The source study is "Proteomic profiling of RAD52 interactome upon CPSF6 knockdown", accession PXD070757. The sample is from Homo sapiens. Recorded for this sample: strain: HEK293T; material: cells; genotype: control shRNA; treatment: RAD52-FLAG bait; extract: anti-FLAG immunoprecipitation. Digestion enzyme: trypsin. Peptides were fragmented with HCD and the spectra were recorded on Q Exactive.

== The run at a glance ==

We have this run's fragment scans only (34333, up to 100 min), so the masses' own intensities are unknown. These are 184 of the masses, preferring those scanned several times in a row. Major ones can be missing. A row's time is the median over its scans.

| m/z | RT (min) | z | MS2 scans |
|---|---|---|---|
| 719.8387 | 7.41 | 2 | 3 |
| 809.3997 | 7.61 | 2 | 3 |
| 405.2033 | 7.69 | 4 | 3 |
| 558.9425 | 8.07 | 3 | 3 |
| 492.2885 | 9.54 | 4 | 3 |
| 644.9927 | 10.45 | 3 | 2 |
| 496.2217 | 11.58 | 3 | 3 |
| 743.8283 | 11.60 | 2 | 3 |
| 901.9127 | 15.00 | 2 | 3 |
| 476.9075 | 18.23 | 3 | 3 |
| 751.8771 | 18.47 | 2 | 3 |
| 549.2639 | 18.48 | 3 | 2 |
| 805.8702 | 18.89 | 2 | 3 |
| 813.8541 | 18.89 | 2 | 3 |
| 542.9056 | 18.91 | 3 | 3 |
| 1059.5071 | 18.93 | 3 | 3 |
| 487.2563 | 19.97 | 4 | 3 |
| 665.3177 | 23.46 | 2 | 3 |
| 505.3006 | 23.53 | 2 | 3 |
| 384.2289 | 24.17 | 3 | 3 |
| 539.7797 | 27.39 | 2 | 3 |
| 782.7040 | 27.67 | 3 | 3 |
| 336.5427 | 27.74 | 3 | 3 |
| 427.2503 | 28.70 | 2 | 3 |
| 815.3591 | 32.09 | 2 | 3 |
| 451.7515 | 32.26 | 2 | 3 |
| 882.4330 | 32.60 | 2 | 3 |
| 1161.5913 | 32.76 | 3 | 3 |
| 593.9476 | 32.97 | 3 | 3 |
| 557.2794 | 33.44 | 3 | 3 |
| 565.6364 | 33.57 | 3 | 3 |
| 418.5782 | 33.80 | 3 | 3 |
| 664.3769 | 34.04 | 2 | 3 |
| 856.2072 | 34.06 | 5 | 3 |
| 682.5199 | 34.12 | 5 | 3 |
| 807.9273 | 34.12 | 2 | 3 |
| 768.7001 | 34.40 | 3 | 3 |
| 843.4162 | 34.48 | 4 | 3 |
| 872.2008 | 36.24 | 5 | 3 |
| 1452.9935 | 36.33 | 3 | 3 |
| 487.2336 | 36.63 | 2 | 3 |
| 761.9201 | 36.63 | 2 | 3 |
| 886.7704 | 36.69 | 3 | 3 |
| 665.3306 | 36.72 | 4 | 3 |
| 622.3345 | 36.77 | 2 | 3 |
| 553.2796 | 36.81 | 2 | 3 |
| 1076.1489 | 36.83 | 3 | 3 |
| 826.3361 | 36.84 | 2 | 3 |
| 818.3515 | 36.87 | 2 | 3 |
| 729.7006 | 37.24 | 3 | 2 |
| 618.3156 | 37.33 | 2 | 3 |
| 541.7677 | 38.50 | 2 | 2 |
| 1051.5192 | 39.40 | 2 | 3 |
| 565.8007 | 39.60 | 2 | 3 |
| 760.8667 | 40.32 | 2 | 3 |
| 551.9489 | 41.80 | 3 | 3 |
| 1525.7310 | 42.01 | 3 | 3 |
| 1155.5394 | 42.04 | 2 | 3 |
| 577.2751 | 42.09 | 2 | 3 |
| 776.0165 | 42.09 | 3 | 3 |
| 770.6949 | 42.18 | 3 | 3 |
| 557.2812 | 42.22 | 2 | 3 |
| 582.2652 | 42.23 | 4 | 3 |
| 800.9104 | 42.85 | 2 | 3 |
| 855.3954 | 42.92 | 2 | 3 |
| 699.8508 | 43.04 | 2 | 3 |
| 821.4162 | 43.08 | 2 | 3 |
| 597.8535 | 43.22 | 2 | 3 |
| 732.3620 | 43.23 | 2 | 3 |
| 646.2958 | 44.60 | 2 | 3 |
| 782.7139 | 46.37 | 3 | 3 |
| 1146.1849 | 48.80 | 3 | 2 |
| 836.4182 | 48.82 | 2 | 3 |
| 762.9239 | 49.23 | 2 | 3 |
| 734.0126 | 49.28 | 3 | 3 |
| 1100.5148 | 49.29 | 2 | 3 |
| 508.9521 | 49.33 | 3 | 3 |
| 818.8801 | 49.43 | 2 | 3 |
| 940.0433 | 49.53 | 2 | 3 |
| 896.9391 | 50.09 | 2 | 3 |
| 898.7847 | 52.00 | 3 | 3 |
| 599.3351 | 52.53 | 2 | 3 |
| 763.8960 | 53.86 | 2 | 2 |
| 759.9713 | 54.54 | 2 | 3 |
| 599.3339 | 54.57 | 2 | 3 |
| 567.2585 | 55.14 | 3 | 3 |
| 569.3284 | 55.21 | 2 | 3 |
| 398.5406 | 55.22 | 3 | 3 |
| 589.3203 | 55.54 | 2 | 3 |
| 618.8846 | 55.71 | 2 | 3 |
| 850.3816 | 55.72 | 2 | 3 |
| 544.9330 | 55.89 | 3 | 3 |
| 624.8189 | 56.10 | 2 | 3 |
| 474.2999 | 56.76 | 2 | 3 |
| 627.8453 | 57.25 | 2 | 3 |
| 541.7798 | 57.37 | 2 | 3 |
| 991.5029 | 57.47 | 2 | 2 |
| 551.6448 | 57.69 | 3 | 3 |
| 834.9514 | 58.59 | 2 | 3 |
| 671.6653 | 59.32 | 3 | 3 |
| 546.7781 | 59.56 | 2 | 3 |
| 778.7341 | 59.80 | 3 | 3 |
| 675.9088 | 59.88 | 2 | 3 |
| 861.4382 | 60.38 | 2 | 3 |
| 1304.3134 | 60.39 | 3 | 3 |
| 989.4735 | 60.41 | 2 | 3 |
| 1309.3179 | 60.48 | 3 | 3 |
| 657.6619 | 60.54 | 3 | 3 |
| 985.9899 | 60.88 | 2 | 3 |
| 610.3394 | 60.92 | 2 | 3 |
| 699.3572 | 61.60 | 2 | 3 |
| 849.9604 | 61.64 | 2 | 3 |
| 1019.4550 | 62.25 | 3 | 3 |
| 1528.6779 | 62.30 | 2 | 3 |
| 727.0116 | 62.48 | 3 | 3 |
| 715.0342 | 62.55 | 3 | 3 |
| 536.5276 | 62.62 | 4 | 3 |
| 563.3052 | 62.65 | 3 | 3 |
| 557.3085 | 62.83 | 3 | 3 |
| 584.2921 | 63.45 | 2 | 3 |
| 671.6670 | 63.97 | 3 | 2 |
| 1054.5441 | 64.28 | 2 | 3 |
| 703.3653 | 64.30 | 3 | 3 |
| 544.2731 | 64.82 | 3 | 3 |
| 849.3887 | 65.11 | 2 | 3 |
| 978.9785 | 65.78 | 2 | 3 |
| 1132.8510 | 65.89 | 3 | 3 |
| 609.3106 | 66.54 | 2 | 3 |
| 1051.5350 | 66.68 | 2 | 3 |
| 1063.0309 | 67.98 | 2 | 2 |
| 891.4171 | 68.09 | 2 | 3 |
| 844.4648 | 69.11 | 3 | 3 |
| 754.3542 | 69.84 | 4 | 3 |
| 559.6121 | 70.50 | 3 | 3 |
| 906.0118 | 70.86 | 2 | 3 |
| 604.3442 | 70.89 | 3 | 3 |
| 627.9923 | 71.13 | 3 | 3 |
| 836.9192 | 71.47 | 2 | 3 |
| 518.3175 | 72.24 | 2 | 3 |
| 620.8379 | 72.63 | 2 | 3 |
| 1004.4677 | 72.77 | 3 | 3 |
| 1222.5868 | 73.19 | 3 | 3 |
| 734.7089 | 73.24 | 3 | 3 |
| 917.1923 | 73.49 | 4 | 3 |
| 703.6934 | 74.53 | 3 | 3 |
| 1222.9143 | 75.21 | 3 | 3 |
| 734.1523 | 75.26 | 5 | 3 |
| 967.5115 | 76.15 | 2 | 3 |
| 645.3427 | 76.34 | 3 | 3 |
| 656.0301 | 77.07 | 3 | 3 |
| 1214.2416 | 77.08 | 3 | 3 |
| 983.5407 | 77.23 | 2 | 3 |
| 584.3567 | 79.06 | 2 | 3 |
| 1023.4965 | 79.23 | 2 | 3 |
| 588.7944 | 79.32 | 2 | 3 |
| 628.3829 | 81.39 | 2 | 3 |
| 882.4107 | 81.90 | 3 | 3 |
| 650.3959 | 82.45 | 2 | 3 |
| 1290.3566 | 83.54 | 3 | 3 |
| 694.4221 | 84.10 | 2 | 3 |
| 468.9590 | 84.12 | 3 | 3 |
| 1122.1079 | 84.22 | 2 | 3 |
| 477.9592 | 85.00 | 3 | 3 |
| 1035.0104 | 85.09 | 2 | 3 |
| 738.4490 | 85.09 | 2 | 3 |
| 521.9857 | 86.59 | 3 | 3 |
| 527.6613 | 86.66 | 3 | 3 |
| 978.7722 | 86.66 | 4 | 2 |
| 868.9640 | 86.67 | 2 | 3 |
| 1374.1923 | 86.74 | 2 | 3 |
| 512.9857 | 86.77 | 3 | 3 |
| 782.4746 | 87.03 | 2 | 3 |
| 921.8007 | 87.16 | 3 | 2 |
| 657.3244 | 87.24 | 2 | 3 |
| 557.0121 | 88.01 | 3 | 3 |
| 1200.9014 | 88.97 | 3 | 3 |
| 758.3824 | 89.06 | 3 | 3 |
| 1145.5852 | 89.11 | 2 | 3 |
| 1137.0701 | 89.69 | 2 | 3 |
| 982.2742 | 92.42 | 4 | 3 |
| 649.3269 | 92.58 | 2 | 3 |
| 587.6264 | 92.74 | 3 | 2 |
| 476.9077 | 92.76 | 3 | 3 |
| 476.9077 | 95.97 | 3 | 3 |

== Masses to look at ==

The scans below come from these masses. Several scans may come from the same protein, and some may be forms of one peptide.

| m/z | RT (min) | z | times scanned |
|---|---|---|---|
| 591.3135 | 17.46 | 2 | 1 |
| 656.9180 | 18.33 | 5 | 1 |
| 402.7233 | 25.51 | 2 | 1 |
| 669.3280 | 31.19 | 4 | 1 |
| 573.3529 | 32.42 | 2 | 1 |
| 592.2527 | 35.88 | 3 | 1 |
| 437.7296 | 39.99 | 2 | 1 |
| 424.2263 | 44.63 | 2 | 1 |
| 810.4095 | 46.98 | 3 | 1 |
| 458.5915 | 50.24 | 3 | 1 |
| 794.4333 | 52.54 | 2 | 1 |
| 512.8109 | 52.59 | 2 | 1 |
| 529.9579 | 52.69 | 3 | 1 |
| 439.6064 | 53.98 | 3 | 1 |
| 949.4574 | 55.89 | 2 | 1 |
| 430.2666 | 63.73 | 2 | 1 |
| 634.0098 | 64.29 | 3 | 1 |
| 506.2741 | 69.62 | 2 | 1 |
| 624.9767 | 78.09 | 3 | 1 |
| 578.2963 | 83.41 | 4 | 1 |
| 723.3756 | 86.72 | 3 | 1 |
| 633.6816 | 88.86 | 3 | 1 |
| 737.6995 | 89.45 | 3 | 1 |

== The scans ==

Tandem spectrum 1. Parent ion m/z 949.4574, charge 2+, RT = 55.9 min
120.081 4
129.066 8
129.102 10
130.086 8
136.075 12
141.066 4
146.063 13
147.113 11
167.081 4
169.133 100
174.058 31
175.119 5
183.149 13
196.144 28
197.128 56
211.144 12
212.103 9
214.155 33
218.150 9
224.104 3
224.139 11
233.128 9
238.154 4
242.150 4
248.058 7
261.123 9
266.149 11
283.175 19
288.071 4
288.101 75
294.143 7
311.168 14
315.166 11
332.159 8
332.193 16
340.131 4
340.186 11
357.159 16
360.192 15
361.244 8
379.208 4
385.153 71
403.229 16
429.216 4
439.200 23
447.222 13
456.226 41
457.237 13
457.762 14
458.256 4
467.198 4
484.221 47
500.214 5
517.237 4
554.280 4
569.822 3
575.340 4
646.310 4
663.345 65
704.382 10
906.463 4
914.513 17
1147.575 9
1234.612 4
ID: no reliable match

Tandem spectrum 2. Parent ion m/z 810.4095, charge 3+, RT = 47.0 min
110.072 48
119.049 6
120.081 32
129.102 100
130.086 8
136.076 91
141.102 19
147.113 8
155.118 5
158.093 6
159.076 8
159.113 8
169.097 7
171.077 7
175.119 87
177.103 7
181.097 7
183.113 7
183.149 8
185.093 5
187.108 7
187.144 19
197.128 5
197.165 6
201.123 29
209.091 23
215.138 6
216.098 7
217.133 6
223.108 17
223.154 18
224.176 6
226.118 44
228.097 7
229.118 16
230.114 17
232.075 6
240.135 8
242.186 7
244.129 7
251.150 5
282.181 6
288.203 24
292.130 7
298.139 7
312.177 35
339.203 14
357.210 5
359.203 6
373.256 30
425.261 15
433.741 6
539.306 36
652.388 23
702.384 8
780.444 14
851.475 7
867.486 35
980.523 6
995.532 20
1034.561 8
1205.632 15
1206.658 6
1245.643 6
ID: KLSVAC[+57.0215]FYGGTSYQSQINHIR
Match confidence: near certain
Close rivals: none in contention
Protein: ATP-dependent RNA helicase DDX50 (DDX50, Q9BQ39)
Peak annotations: {"imm H": 110.072, "imm F": 120.081, "imm Y": 136.076, "y1-NH3": 158.093, "int(GT)": 159.076, "int(SV-CO)": 159.113, "int(SV-H2O)": 169.097, "y1": 175.119, "int(LS-H2O)": 183.113, "int(SV)": 187.108, "int(LS)": 201.123, "int(QS)": 216.098, "int(HI-CO)": 223.154, "b2-H2O": 224.176, "int(AC[+57.0215])": 232.075, "b2": 242.186, "int(HI)": 251.150, "y2": 288.203, "int(YQ)": 292.130, "y3": 425.261, "y4": 539.306, "y5": 652.388, "y6": 780.444, "y7": 867.486, "y8": 995.532, "y10": 1245.643}

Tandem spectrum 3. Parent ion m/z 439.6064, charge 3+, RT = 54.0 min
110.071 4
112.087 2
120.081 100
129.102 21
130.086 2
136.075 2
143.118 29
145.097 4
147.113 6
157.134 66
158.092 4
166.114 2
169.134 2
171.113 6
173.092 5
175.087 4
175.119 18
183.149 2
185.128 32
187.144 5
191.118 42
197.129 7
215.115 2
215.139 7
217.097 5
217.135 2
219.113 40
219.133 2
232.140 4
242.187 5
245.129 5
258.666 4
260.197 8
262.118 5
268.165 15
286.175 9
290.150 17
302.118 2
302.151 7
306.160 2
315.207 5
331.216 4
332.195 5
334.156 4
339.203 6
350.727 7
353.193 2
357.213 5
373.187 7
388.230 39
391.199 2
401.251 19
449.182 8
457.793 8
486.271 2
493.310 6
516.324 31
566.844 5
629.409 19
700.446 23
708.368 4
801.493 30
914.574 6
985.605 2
ID: IAFAITAIKGVGR
Match confidence: near certain
Close rivals: none in contention
Protein: Small ribosomal subunit protein uS13 (RPS18, P62269)
Peak annotations: {"imm R-NH3": 112.087, "imm F": 120.081, "int(TA-CO)": 145.097, "a2": 157.134, "y1-NH3": 158.092, "int(TA)": 173.092, "y1": 175.119, "b2": 185.128, "int(IT-CO)": 187.144, "int(AF-CO)": 191.118, "int(IT-H2O)": 197.129, "y2-NH3": 215.115, "int(IT)": 215.139, "int(AF)": 219.113, "y2": 232.140, "int(IK)": 242.187, "y5++": 258.666, "int(AIT-H2O)": 268.165, "int(AIT)": 286.175, "int(AFA)": 290.150, "y6++": 315.207, "b3": 332.195, "y7++": 350.727, "int(AITA)": 357.213, "y4": 388.230, "y8++": 401.251, "y9++": 457.793, "y10++": 493.310, "y11++": 566.844, "y6": 629.409, "y7": 700.446, "b8": 801.493, "y9": 914.574, "y10": 985.605}

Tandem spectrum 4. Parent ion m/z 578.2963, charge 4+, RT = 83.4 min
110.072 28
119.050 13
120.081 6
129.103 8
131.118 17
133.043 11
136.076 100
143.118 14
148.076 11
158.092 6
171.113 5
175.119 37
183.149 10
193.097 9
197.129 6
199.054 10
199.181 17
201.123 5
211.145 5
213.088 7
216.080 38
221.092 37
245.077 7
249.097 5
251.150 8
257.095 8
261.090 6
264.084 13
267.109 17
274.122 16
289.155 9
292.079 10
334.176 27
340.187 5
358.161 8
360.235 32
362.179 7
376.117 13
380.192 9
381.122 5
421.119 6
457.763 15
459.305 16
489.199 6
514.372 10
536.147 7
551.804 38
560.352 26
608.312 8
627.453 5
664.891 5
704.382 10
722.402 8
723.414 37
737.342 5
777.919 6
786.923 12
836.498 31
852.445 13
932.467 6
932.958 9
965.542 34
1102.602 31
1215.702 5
ID: YGIIC[+57.0215]MEDLIHEIYTVGKR
Match confidence: near certain
Close rivals: none in contention
Protein: Large ribosomal subunit protein uL30 (RPL7, P18124)
Peak annotations: {"imm H": 110.072, "imm C(cam)": 133.043, "imm Y": 136.076, "int(GI-CO)": 143.118, "y1-NH3": 158.092, "int(GI)": 171.113, "y1": 175.119, "a2": 193.097, "int(TV)": 201.123, "b2": 221.092, "int(ED)": 245.077, "int(HE-H2O)": 249.097, "int(IH)": 251.150, "int(ME)": 261.090, "int(C[+57.0215]M-CO)": 264.084, "int(HE)": 267.109, "int(IC[+57.0215])": 274.122, "int(C[+57.0215]M)": 292.079, "b3": 334.176, "int(EDL)": 358.161, "y3": 360.235, "int(MED)": 376.117, "int(IHE)": 380.192, "int(C[+57.0215]ME)": 421.119, "y4": 459.305, "int(MEDL)": 489.199, "int(C[+57.0215]MED)": 536.147, "y9++": 551.804, "y5": 560.352, "y11++": 664.891, "y12++": 722.402, "y6": 723.414, "y13-H2O++": 777.919, "y13++": 786.923, "y7": 836.498, "y14++": 852.445, "y15++": 932.467, "y8": 965.542, "y9": 1102.602}

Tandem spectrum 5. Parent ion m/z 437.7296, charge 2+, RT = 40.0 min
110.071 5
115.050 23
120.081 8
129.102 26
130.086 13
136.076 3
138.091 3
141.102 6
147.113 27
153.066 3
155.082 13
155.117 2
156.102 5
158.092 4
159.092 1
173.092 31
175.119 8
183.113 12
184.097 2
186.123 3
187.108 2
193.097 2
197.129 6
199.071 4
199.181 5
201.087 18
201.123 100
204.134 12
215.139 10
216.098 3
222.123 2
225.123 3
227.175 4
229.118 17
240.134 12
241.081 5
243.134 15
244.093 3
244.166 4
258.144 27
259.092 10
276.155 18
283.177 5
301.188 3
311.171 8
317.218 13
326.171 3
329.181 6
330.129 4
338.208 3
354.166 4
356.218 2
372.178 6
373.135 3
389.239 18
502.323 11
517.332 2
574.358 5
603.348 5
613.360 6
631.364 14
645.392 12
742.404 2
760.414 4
ID: [+43.0058]-AEEILEK
Match confidence: very likely
Close rivals: none in contention
Protein: Large ribosomal subunit protein uL5 (RPL11, P62913) (or a close relative)
Peak annotations: {"b1": 115.050, "y1-H2O": 129.102, "y1-NH3": 130.086, "y1": 147.113, "a2": 216.098, "b2": 244.093, "y2-H2O": 258.144, "y2": 276.155, "int(EIL-H2O)": 338.208, "int(EEI-H2O)": 354.166, "int(EIL)": 356.218, "int(EEI)": 372.178, "b3": 373.135, "y3": 389.239, "y4": 502.323, "y5-H2O": 613.360, "y5": 631.364, "y6-H2O": 742.404, "y6": 760.414}

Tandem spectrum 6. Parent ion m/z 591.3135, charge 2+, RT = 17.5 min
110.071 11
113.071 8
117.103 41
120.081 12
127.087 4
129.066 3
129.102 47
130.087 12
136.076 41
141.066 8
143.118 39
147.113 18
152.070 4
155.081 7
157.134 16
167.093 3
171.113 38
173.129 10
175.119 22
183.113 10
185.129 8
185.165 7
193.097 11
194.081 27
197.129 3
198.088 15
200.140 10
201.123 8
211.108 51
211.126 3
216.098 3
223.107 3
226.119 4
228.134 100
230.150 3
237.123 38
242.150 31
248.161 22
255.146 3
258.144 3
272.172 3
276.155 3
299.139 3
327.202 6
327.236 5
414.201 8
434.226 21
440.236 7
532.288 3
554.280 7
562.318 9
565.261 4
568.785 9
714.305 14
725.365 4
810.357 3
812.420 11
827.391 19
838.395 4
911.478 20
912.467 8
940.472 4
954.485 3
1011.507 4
ID: AVAILC[+57.0215]NHQR
Match confidence: near certain
Close rivals: none in contention
Protein: DNA topoisomerase 1 (TOP1, P11387)
Peak annotations: {"imm H": 110.071, "a2": 143.118, "b2": 171.113, "y1": 175.119, "b3": 242.150, "y6++": 414.201, "y3": 440.236, "y4": 554.280, "y5": 714.305, "b7-NH3": 725.365, "y6-NH3": 810.357, "y6": 827.391, "y7": 940.472, "y8": 1011.507}

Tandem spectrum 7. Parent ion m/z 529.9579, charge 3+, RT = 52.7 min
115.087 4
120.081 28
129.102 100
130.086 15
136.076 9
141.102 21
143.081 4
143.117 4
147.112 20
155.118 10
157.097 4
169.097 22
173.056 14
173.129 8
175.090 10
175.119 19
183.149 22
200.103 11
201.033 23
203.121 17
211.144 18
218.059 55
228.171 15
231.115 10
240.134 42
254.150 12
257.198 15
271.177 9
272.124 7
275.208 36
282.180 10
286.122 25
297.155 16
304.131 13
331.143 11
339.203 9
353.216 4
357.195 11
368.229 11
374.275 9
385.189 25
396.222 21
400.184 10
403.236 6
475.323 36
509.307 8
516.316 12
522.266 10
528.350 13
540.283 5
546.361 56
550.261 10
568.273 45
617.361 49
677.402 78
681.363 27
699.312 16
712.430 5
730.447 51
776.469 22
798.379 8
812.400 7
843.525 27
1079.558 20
ID: LPAAGVGDMVMATVKK
Match confidence: near certain
Close rivals: none in contention
Protein: Large ribosomal subunit protein uL14 (RPL23, P62829)
Peak annotations: {"y1-H2O": 129.102, "y1-NH3": 130.086, "y1": 147.112, "a2": 183.149, "int(AAG)": 200.103, "b2": 211.144, "int(PAA)": 240.134, "y2-H2O": 257.198, "int(VGD)": 272.124, "y2": 275.208, "b3": 282.180, "int(MAT-H2O)": 286.122, "int(PAAG)": 297.155, "int(MAT)": 304.131, "y6++": 339.203, "b4": 353.216, "y3": 374.275, "int(PAAGV)": 396.222, "y4": 475.323, "b6": 509.307, "y5-H2O": 528.350, "y10++": 540.283, "y5": 546.361, "y6": 677.402, "y7": 776.469, "b9": 812.400, "y10": 1079.558}
Likely interfering peptide: GC[+57.0215]ILTLVER, charge 2, m/z 530.79; its peaks: y1 175.119, b2 218.059, b3 331.143, y4 516.316, y5 617.361, y6 730.447, y7 843.525

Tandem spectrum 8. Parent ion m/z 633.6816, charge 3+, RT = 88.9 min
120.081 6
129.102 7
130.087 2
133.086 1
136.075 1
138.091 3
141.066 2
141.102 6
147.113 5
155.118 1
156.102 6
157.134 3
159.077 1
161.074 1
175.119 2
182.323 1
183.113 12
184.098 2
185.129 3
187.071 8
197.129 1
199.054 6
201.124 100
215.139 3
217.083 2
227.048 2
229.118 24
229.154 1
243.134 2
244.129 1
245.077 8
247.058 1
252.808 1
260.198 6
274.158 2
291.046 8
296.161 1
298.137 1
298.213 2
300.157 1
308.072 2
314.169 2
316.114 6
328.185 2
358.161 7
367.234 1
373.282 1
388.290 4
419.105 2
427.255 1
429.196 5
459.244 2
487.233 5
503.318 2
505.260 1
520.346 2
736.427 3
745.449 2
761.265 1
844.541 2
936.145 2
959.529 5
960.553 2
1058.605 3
ID: DLADELALVDVIEDKLK
Match confidence: near certain
Close rivals: none in contention
Protein: L-lactate dehydrogenase A chain (LDHA, P00338)
Peak annotations: {"y1-H2O": 129.102, "y1-NH3": 130.087, "y1": 147.113, "int(LA-CO)": 157.134, "int(AD-CO)": 159.077, "int(LA)": 185.129, "int(AD)": 187.071, "a2": 201.124, "int(EL-CO)": 215.139, "int(DE-CO)": 217.083, "b2": 229.118, "int(EL)": 243.134, "int(DK)": 244.129, "int(DE)": 245.077, "y2": 260.198, "int(ELA-H2O)": 296.161, "int(LAL)": 298.213, "b3": 300.157, "int(ELA)": 314.169, "int(ADE)": 316.114, "int(LVD)": 328.185, "int(DEL)": 358.161, "y3": 388.290, "int(ELAL)": 427.255, "int(LADE)": 429.196, "y4": 503.318, "y6": 745.449, "y8": 959.529, "y9": 1058.605}

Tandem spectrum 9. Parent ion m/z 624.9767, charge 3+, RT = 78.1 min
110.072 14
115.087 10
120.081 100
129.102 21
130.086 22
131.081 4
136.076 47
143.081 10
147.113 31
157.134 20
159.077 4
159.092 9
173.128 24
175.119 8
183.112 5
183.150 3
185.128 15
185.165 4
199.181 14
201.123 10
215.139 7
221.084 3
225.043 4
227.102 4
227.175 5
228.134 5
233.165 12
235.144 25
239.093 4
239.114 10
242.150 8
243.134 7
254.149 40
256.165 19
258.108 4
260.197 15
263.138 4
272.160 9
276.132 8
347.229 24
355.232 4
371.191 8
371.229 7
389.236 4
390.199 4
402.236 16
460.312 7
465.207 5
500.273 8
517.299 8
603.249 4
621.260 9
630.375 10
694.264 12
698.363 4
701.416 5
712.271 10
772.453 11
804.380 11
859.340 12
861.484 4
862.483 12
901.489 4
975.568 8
ID: HTPESC[+57.0215]FIEAAIQELK
Match confidence: near certain
Close rivals: none in contention
Protein: E3 ubiquitin-protein ligase RNF10 (RNF10, Q8N5U6)
Peak annotations: {"imm H": 110.072, "imm F": 120.081, "y1-H2O": 129.102, "y1-NH3": 130.086, "y1": 147.113, "b2": 239.114, "int(AAI)": 256.165, "y2": 260.197, "int(IQE)": 371.191, "y3-H2O": 371.229, "y3": 389.236, "int(FIE)": 390.199, "b4": 465.207, "y4-NH3": 500.273, "y4": 517.299, "y5": 630.375, "b6-H2O": 694.264, "y6": 701.416, "b6": 712.271, "y7": 772.453, "b7": 859.340, "y8": 901.489}

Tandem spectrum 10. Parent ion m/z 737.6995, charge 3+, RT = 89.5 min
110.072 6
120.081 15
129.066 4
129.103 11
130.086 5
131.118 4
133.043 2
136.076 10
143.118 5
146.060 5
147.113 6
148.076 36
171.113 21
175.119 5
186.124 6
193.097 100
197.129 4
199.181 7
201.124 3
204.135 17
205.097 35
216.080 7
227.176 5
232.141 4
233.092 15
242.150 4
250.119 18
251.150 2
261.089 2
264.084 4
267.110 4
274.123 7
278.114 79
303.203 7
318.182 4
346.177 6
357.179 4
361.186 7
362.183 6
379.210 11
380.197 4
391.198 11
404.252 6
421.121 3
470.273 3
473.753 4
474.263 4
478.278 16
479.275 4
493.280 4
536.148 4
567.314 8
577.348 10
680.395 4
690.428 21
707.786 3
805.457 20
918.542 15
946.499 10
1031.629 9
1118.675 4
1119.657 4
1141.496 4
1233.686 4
ID: [+57.0215]-YGIIC[+57.0215]MEDLIHEIYTVGK
Match confidence: likely
Close rivals: none in contention
Protein: Large ribosomal subunit protein uL30 (RPL7, P18124), if the peptide is right
Peak annotations: {"imm H": 110.072, "y1-H2O": 129.103, "y1-NH3": 130.086, "imm C(cam)": 133.043, "imm Y": 136.076, "int(GI-CO)": 143.118, "y1": 147.113, "int(GI)": 171.113, "y2-H2O": 186.124, "a1": 193.097, "int(II-CO)": 199.181, "int(TV)": 201.124, "y2": 204.135, "int(II)": 227.176, "a2": 250.119, "int(IH)": 251.150, "int(ME)": 261.089, "int(HE)": 267.110, "int(IC[+57.0215])": 274.123, "b2": 278.114, "y3": 303.203, "b3": 391.198, "y4": 404.252, "int(C[+57.0215]ME)": 421.121, "y8++": 473.753, "int(LIHE)": 493.280, "int(C[+57.0215]MED)": 536.148, "y5": 567.314, "y6": 680.395, "y8": 946.499}

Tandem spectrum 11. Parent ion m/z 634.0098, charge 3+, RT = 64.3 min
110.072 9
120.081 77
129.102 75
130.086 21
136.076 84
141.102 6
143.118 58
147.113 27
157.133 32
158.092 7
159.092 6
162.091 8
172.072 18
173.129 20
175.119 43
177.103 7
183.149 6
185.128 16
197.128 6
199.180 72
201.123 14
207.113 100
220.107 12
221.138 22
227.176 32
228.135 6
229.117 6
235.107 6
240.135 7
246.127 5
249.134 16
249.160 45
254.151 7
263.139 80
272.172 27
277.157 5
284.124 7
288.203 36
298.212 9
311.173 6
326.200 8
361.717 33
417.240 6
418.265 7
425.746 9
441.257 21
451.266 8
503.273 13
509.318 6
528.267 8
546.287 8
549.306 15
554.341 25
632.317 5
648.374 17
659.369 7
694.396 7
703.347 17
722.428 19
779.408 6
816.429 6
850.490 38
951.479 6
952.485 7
ID: [+57.0215]-LNRLPAAGVGDMVMATVK
Match confidence: likely
Close rivals: none in contention
Protein: Large ribosomal subunit protein uL14 (RPL23, P62829), if the peptide is right
Peak annotations: {"y1-H2O": 129.102, "y1-NH3": 130.086, "a1": 143.118, "y1": 147.113, "y4-NH3++": 201.123, "int(AGV)": 228.135, "int(PAA)": 240.135, "b5++": 326.200, "b6++": 361.717, "b8-NH3++": 417.240, "y4": 418.265, "b8++": 425.746, "b3": 441.257, "y5": 549.306, "b4": 554.341, "y6": 648.374, "b6": 722.428, "y7": 779.408, "b8": 850.490}

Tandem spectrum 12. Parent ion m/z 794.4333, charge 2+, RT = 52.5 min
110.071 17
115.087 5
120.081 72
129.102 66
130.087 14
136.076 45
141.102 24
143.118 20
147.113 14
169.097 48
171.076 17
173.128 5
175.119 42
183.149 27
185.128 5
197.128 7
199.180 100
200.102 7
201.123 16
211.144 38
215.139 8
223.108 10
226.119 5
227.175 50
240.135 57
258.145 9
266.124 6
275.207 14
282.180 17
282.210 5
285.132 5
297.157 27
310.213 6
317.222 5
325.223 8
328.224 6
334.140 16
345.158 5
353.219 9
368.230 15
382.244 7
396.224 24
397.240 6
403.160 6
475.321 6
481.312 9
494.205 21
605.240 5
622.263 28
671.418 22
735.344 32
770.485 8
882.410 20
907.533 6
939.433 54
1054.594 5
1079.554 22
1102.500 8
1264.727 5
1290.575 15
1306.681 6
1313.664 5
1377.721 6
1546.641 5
The same neutral mass as scan 7, in a different charge state and at about the same time. The peaks in common include that scan's b2, b3, b4, y1, y2, y4 and y10.
ID: LPAAGVGDMVMATVKK
Match confidence: very likely
Close rivals: none in contention
Protein: Large ribosomal subunit protein uL14 (RPL23, P62829)
Peak annotations: {"y1-H2O": 129.102, "y1-NH3": 130.087, "y1": 147.113, "a2": 183.149, "b2": 211.144, "y2": 275.207, "b3": 282.180, "a4": 325.223, "b4": 353.219, "y4": 475.321, "y10": 1079.554, "y13": 1306.681, "b14": 1313.664, "y14": 1377.721}

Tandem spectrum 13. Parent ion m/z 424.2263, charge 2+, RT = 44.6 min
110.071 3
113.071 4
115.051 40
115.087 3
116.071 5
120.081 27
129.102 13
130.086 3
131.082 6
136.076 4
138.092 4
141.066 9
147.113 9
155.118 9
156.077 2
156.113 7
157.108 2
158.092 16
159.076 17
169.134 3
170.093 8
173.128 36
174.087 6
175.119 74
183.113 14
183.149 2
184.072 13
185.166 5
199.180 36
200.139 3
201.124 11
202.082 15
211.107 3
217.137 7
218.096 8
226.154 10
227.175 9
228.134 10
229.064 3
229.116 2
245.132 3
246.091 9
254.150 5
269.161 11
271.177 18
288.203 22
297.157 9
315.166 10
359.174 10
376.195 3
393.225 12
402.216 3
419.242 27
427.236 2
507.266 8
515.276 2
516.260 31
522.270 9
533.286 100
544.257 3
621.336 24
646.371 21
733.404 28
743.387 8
ID: [+43.0058]-ASINMLR
Match confidence: very likely
Close rivals: none in contention
Protein: Large ribosomal subunit protein uL30 (RPL7, P18124)
Peak annotations: {"b1": 115.051, "y1-H2O": 157.108, "y1-NH3": 158.092, "int(SI-CO)": 173.128, "a2": 174.087, "y1": 175.119, "int(SI-H2O)": 183.113, "b2-H2O": 184.072, "int(IN-CO)": 200.139, "int(SI)": 201.124, "b2": 202.082, "int(ML-CO)": 217.137, "int(NM-CO)": 218.096, "int(IN)": 228.134, "int(ML)": 245.132, "int(NM)": 246.091, "y2-NH3": 271.177, "y2": 288.203, "b3-H2O": 297.157, "b3": 315.166, "int(INM)": 359.174, "y3-NH3": 402.216, "y3": 419.242, "y4-H2O": 515.276, "y4-NH3": 516.260, "y4": 533.286, "y5": 646.371, "y6": 733.404}

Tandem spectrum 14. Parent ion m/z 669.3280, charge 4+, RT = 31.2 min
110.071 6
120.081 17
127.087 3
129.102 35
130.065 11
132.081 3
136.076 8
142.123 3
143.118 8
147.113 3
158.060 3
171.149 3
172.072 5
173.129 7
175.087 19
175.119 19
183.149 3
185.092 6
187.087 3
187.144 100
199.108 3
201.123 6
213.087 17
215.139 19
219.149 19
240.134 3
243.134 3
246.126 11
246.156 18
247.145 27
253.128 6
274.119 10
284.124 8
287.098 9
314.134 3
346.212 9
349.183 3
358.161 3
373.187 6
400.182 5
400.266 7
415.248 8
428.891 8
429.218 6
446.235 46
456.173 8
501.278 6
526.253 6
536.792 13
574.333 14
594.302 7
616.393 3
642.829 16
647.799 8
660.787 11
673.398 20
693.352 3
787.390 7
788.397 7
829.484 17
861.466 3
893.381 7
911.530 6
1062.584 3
ID: no peptide assigned

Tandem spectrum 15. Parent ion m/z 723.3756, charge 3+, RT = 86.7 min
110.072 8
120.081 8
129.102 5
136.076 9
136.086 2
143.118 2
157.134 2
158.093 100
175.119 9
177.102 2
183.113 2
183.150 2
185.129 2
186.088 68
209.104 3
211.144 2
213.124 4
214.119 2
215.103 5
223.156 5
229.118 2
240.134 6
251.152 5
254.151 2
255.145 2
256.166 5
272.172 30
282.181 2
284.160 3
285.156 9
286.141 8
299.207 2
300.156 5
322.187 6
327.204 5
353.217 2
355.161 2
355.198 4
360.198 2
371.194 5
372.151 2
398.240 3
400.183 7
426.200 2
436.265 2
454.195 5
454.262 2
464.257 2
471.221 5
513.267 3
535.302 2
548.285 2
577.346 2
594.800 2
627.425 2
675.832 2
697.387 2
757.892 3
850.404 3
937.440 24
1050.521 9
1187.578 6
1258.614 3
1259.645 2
ID: [+57.0215]-GAVDALAAALAHISGASSFEPR
Match confidence: likely
Close rivals: none in contention
Protein: ATP-dependent RNA helicase DDX50 (DDX50, Q9BQ39), if the peptide is right
Peak annotations: {"imm H": 110.072, "imm F": 120.081, "int(AL-CO)": 157.134, "a2": 158.093, "y1": 175.119, "int(AL)": 185.129, "b2": 186.088, "int(AH)": 209.104, "int(AAA)": 214.119, "int(VD)": 215.103, "int(HI-CO)": 223.156, "int(HI)": 251.152, "y2-NH3": 255.145, "int(ALA)": 256.166, "y2": 272.172, "b3": 285.156, "int(AVD)": 286.141, "int(DAL)": 300.156, "int(LAH)": 322.187, "int(ALAA)": 327.204, "int(DALA)": 371.194, "b4": 400.183, "b5": 471.221, "y4": 548.285, "y8": 850.404, "y9": 937.440, "y10": 1050.521, "y11": 1187.578, "y12": 1258.614}

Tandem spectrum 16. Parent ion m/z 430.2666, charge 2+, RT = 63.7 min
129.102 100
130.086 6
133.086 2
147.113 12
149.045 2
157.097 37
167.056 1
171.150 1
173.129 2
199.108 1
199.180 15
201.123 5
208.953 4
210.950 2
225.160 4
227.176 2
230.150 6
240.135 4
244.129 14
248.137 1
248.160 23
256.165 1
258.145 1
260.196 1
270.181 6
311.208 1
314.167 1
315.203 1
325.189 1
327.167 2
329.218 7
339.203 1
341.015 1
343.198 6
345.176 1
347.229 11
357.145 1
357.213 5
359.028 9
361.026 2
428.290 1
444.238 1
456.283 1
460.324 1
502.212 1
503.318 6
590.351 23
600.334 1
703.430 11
ID: [+57.0215]-VLSDKLK
Match confidence: very likely
Close rivals: none in contention
Protein: Tropomyosin alpha-1 chain (TPM1, P09493)
Peak annotations: {"a1": 129.102, "y1-NH3": 130.086, "y1": 147.113, "b1": 157.097, "int(LS-CO)": 173.129, "int(LS)": 201.123, "int(DK)": 244.129, "y2": 260.196, "b2": 270.181, "a3": 329.218, "b3-H2O": 339.203, "b3": 357.213, "y4": 503.318, "y5": 590.351, "b5": 600.334, "y6": 703.430}

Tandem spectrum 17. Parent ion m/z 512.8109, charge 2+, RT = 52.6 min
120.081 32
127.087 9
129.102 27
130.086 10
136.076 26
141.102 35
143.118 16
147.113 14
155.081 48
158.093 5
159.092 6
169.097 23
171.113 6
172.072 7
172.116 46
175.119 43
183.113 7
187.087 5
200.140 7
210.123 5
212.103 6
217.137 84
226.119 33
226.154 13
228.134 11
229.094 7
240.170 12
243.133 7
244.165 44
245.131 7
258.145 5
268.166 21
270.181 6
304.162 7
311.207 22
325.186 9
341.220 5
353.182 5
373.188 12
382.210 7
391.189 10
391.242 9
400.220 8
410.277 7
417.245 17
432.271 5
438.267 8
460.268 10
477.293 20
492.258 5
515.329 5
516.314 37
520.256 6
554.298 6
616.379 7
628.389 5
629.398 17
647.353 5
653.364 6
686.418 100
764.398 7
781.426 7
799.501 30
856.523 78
ID: APGLGLVLER
Match confidence: near certain
Close rivals: none in contention
Protein: Pseudouridylate synthase 1 homolog (PUS1, Q9Y606)
Peak annotations: {"int(PG-CO)": 127.087, "a2": 141.102, "int(GL-CO)": 143.118, "int(PG)": 155.081, "y1-NH3": 158.093, "b2": 169.097, "int(GL)": 171.113, "y1": 175.119, "b3": 226.119, "int(GLG)": 228.134, "int(LE)": 243.133, "int(PGL)": 268.166, "int(GLV)": 270.181, "y2": 304.162, "int(PGLG)": 325.186, "int(GLGL)": 341.220, "y3-NH3": 400.220, "y3": 417.245, "y9++": 477.293, "y4": 516.314, "y5": 629.398, "y6": 686.418, "y7": 799.501, "y8": 856.523}

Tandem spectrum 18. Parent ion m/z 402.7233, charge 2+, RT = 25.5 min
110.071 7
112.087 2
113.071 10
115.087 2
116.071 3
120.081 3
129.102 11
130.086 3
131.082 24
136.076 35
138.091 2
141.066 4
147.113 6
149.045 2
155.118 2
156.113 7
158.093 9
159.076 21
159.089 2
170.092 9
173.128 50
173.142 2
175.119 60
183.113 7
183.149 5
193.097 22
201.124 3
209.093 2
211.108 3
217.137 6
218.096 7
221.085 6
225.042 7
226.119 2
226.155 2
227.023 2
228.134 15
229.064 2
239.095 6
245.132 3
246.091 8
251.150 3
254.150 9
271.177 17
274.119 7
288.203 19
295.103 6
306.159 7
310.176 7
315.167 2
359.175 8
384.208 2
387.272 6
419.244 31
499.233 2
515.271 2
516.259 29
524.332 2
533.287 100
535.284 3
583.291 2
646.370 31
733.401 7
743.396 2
Relative to scan 13, the neutral mass is about 43.01 Da lighter. Shared peaks include scan 13's y1, y2, y3, y4, y5 and y6. Shifted by that mass: that scan's b2 to 159.076.
ID: ASINMLR
Match confidence: near certain
Close rivals: none in contention
Protein: Large ribosomal subunit protein uL30 (RPL7, P18124)
Peak annotations: {"imm R-NH3": 112.087, "a2": 131.082, "b2-H2O": 141.066, "y1-NH3": 158.093, "b2": 159.076, "int(SI-CO)": 173.128, "y1": 175.119, "int(SI-H2O)": 183.113, "int(SI)": 201.124, "int(ML-CO)": 217.137, "int(NM-CO)": 218.096, "int(IN)": 228.134, "int(ML)": 245.132, "int(NM)": 246.091, "b3-H2O": 254.150, "y2-NH3": 271.177, "y2": 288.203, "int(SIN)": 315.167, "int(INM)": 359.175, "y3": 419.244, "b5-H2O": 499.233, "y4-NH3": 516.259, "y4": 533.287, "y5": 646.370, "y6": 733.401}

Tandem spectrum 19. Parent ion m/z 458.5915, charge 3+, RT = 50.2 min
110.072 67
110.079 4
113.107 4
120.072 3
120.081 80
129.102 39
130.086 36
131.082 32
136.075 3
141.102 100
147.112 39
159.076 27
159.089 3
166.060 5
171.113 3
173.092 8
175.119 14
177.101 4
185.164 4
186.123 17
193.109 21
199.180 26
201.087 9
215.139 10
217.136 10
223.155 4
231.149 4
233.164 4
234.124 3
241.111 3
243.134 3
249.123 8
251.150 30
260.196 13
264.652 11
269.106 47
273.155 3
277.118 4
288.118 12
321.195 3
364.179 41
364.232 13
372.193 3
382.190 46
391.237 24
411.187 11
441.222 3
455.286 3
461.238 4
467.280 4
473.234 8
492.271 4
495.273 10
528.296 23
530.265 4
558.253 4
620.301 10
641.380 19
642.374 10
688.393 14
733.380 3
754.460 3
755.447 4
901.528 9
ID: [-17.0265]-QLFRIIQM[+15.9949]PTK
Match confidence: very likely
Close rivals: none in contention
Protein: TBC1 domain family member 31 (TBC1D31, Q96DN5)
Peak annotations: {"imm F": 120.081, "y1-H2O": 129.102, "y1-NH3": 130.086, "y1": 147.112, "b4++": 264.652, "b5++": 321.195, "b3": 372.193, "b4": 528.296, "y5": 620.301, "b5": 641.380, "y6": 733.380, "b6": 754.460}

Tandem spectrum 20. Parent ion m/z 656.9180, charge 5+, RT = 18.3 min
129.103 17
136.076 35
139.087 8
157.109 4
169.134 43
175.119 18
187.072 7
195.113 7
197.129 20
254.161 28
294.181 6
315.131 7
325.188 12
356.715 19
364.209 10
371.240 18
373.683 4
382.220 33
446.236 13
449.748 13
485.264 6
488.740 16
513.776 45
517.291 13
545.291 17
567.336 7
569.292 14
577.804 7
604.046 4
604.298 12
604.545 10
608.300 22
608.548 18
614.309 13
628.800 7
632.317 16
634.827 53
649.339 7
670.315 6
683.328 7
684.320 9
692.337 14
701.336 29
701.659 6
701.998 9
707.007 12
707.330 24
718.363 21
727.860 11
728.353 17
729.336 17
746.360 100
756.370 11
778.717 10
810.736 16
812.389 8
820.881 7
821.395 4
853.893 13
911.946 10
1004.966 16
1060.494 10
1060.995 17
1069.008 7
ID: AGGAVLSILDEM[+15.9949]ENVFVWEHLQSYEGQSR
Match confidence: toss-up
Close rivals: none in contention
Protein: C-type mannose receptor 2 (MRC2, Q9UBG0), if the peptide is right
Peak annotations: {"imm Y": 136.076, "y1-H2O": 157.109, "y1": 175.119}

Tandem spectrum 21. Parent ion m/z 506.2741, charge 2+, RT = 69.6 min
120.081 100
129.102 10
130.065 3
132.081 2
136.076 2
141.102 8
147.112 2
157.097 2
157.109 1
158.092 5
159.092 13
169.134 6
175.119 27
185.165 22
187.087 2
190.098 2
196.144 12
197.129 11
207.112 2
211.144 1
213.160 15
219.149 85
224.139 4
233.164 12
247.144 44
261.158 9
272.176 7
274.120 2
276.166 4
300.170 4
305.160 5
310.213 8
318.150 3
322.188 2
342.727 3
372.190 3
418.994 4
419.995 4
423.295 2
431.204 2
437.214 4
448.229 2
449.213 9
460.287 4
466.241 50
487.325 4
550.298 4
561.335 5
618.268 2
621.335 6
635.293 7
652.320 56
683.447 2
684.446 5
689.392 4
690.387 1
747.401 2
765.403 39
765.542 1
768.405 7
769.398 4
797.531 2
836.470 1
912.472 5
ID: VFLWGSFR
Match confidence: near certain
Close rivals: none in contention
Protein: Regulator of chromosome condensation (RCC1, P18754)
Peak annotations: {"imm F": 120.081, "y1-H2O": 157.109, "y1-NH3": 158.092, "imm W": 159.092, "y1": 175.119, "a2": 219.149, "int(FL-CO)": 233.164, "b2": 247.144, "int(FL)": 261.158, "int(LW-CO)": 272.176, "int(LW)": 300.170, "y2-NH3": 305.160, "y5-NH3++": 318.150, "y2": 322.188, "y4-H2O": 448.229, "y4-NH3": 449.213, "y4": 466.241, "y5-NH3": 635.293, "y5": 652.320, "y6": 765.403, "y7": 912.472}

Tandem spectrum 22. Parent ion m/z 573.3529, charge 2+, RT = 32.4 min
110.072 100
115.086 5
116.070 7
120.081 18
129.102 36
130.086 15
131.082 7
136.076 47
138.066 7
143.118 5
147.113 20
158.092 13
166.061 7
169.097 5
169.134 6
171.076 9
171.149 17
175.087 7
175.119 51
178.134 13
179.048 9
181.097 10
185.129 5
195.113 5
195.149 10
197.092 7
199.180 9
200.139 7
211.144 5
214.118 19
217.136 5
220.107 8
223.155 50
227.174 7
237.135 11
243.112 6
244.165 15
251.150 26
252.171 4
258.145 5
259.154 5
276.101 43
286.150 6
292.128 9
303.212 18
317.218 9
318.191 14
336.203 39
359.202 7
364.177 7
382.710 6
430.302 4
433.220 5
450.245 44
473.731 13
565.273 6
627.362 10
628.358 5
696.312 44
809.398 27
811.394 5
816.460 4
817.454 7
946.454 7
ID: no reliable match
Seems to contain ions of: VVHIMDFQR, charge 2, m/z 572.80; its peaks: y1 175.119, b3 336.203, y3 450.245, y4 565.273, y5 696.312, y6 809.398, y7 946.454

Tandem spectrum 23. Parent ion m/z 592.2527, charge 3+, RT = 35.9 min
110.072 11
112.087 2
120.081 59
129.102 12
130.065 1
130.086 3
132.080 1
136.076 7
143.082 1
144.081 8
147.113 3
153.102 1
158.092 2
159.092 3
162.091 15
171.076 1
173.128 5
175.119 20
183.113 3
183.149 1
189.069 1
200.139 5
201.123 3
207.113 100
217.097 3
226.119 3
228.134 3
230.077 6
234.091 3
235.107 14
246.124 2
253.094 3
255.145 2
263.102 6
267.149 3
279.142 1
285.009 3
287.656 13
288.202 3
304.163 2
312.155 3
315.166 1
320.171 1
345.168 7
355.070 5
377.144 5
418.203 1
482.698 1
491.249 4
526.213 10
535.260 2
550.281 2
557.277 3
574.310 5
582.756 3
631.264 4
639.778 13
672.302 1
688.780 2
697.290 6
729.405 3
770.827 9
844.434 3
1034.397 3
ID: SFFDNISC[+57.0215]DDNRER
Match confidence: near certain
Close rivals: none in contention
Protein: Protein LSM14 homolog A (LSM14A, Q8ND56)
Peak annotations: {"imm R-NH3": 112.087, "imm F": 120.081, "y1-NH3": 158.092, "int(IS-CO)": 173.128, "y1": 175.119, "int(IS-H2O)": 183.113, "int(NI-CO)": 200.139, "int(IS)": 201.123, "a2": 207.113, "b2-H2O": 217.097, "int(NI)": 228.134, "int(DN)": 230.077, "b2": 235.107, "int(FD)": 263.102, "y4-NH3++": 279.142, "y4++": 287.656, "y2": 304.163, "int(NIS)": 315.166, "y5++": 345.168, "int(FDN)": 377.144, "y7++": 482.698, "y8++": 526.213, "y4-NH3": 557.277, "y4": 574.310, "y9++": 582.756, "y10-NH3++": 631.264, "y10++": 639.778, "y5-NH3": 672.302, "y11-NH3++": 688.780, "y11++": 697.290, "y12++": 770.827, "y8-NH3": 1034.397}

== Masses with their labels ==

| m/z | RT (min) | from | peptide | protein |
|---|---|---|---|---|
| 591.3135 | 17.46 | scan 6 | AVAILC[+57.0215]NHQR | TOP1 |
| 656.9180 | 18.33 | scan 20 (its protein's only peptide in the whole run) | AGGAVLSILDEM[+15.9949]ENVFVWEHLQSYEGQSR (only a guess) | MRC2, if the peptide is right (rests on one peptide) |
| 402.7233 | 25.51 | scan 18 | ASINMLR | RPL7 |
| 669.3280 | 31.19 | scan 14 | unknown | - |
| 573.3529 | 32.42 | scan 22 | unknown | - |
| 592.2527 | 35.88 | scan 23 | SFFDNISC[+57.0215]DDNRER | LSM14A |
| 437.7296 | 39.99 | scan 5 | [+43.0058]-AEEILEK | RPL11 (or a close relative) |
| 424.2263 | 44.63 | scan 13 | [+43.0058]-ASINMLR | RPL7 |
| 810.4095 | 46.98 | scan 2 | KLSVAC[+57.0215]FYGGTSYQSQINHIR | DDX50 |
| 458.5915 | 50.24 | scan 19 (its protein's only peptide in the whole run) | [-17.0265]-QLFRIIQM[+15.9949]PTK | TBC1D31 (rests on one peptide) |
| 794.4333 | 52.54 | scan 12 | LPAAGVGDMVMATVKK | RPL23 |
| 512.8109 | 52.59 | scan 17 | APGLGLVLER | PUS1 |
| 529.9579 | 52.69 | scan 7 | LPAAGVGDMVMATVKK | RPL23 |
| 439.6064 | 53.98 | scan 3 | IAFAITAIKGVGR | RPS18 |
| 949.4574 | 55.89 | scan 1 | unknown | - |
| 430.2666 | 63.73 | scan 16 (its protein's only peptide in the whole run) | [+57.0215]-VLSDKLK | TPM1 (rests on one peptide) |
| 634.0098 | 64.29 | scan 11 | [+57.0215]-LNRLPAAGVGDMVMATVK (uncertain) | RPL23, if the peptide is right |
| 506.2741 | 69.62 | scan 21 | VFLWGSFR | RCC1 |
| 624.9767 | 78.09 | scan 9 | HTPESC[+57.0215]FIEAAIQELK | RNF10 |
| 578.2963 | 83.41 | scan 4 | YGIIC[+57.0215]MEDLIHEIYTVGKR | RPL7 |
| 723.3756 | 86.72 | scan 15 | [+57.0215]-GAVDALAAALAHISGASSFEPR (uncertain) | DDX50, if the peptide is right |
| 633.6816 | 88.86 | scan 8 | DLADELALVDVIEDKLK | LDHA |
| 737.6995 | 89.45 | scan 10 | [+57.0215]-YGIIC[+57.0215]MEDLIHEIYTVGK (uncertain) | RPL7, if the peptide is right |

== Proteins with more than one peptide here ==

- Scans 4, 13 and 18: 2 peptides of Large ribosomal subunit protein uL30 (RPL7, P18124). These scans cover residues 128-134 and 182-200 of its 248 residues. Scan 10 may belong here too.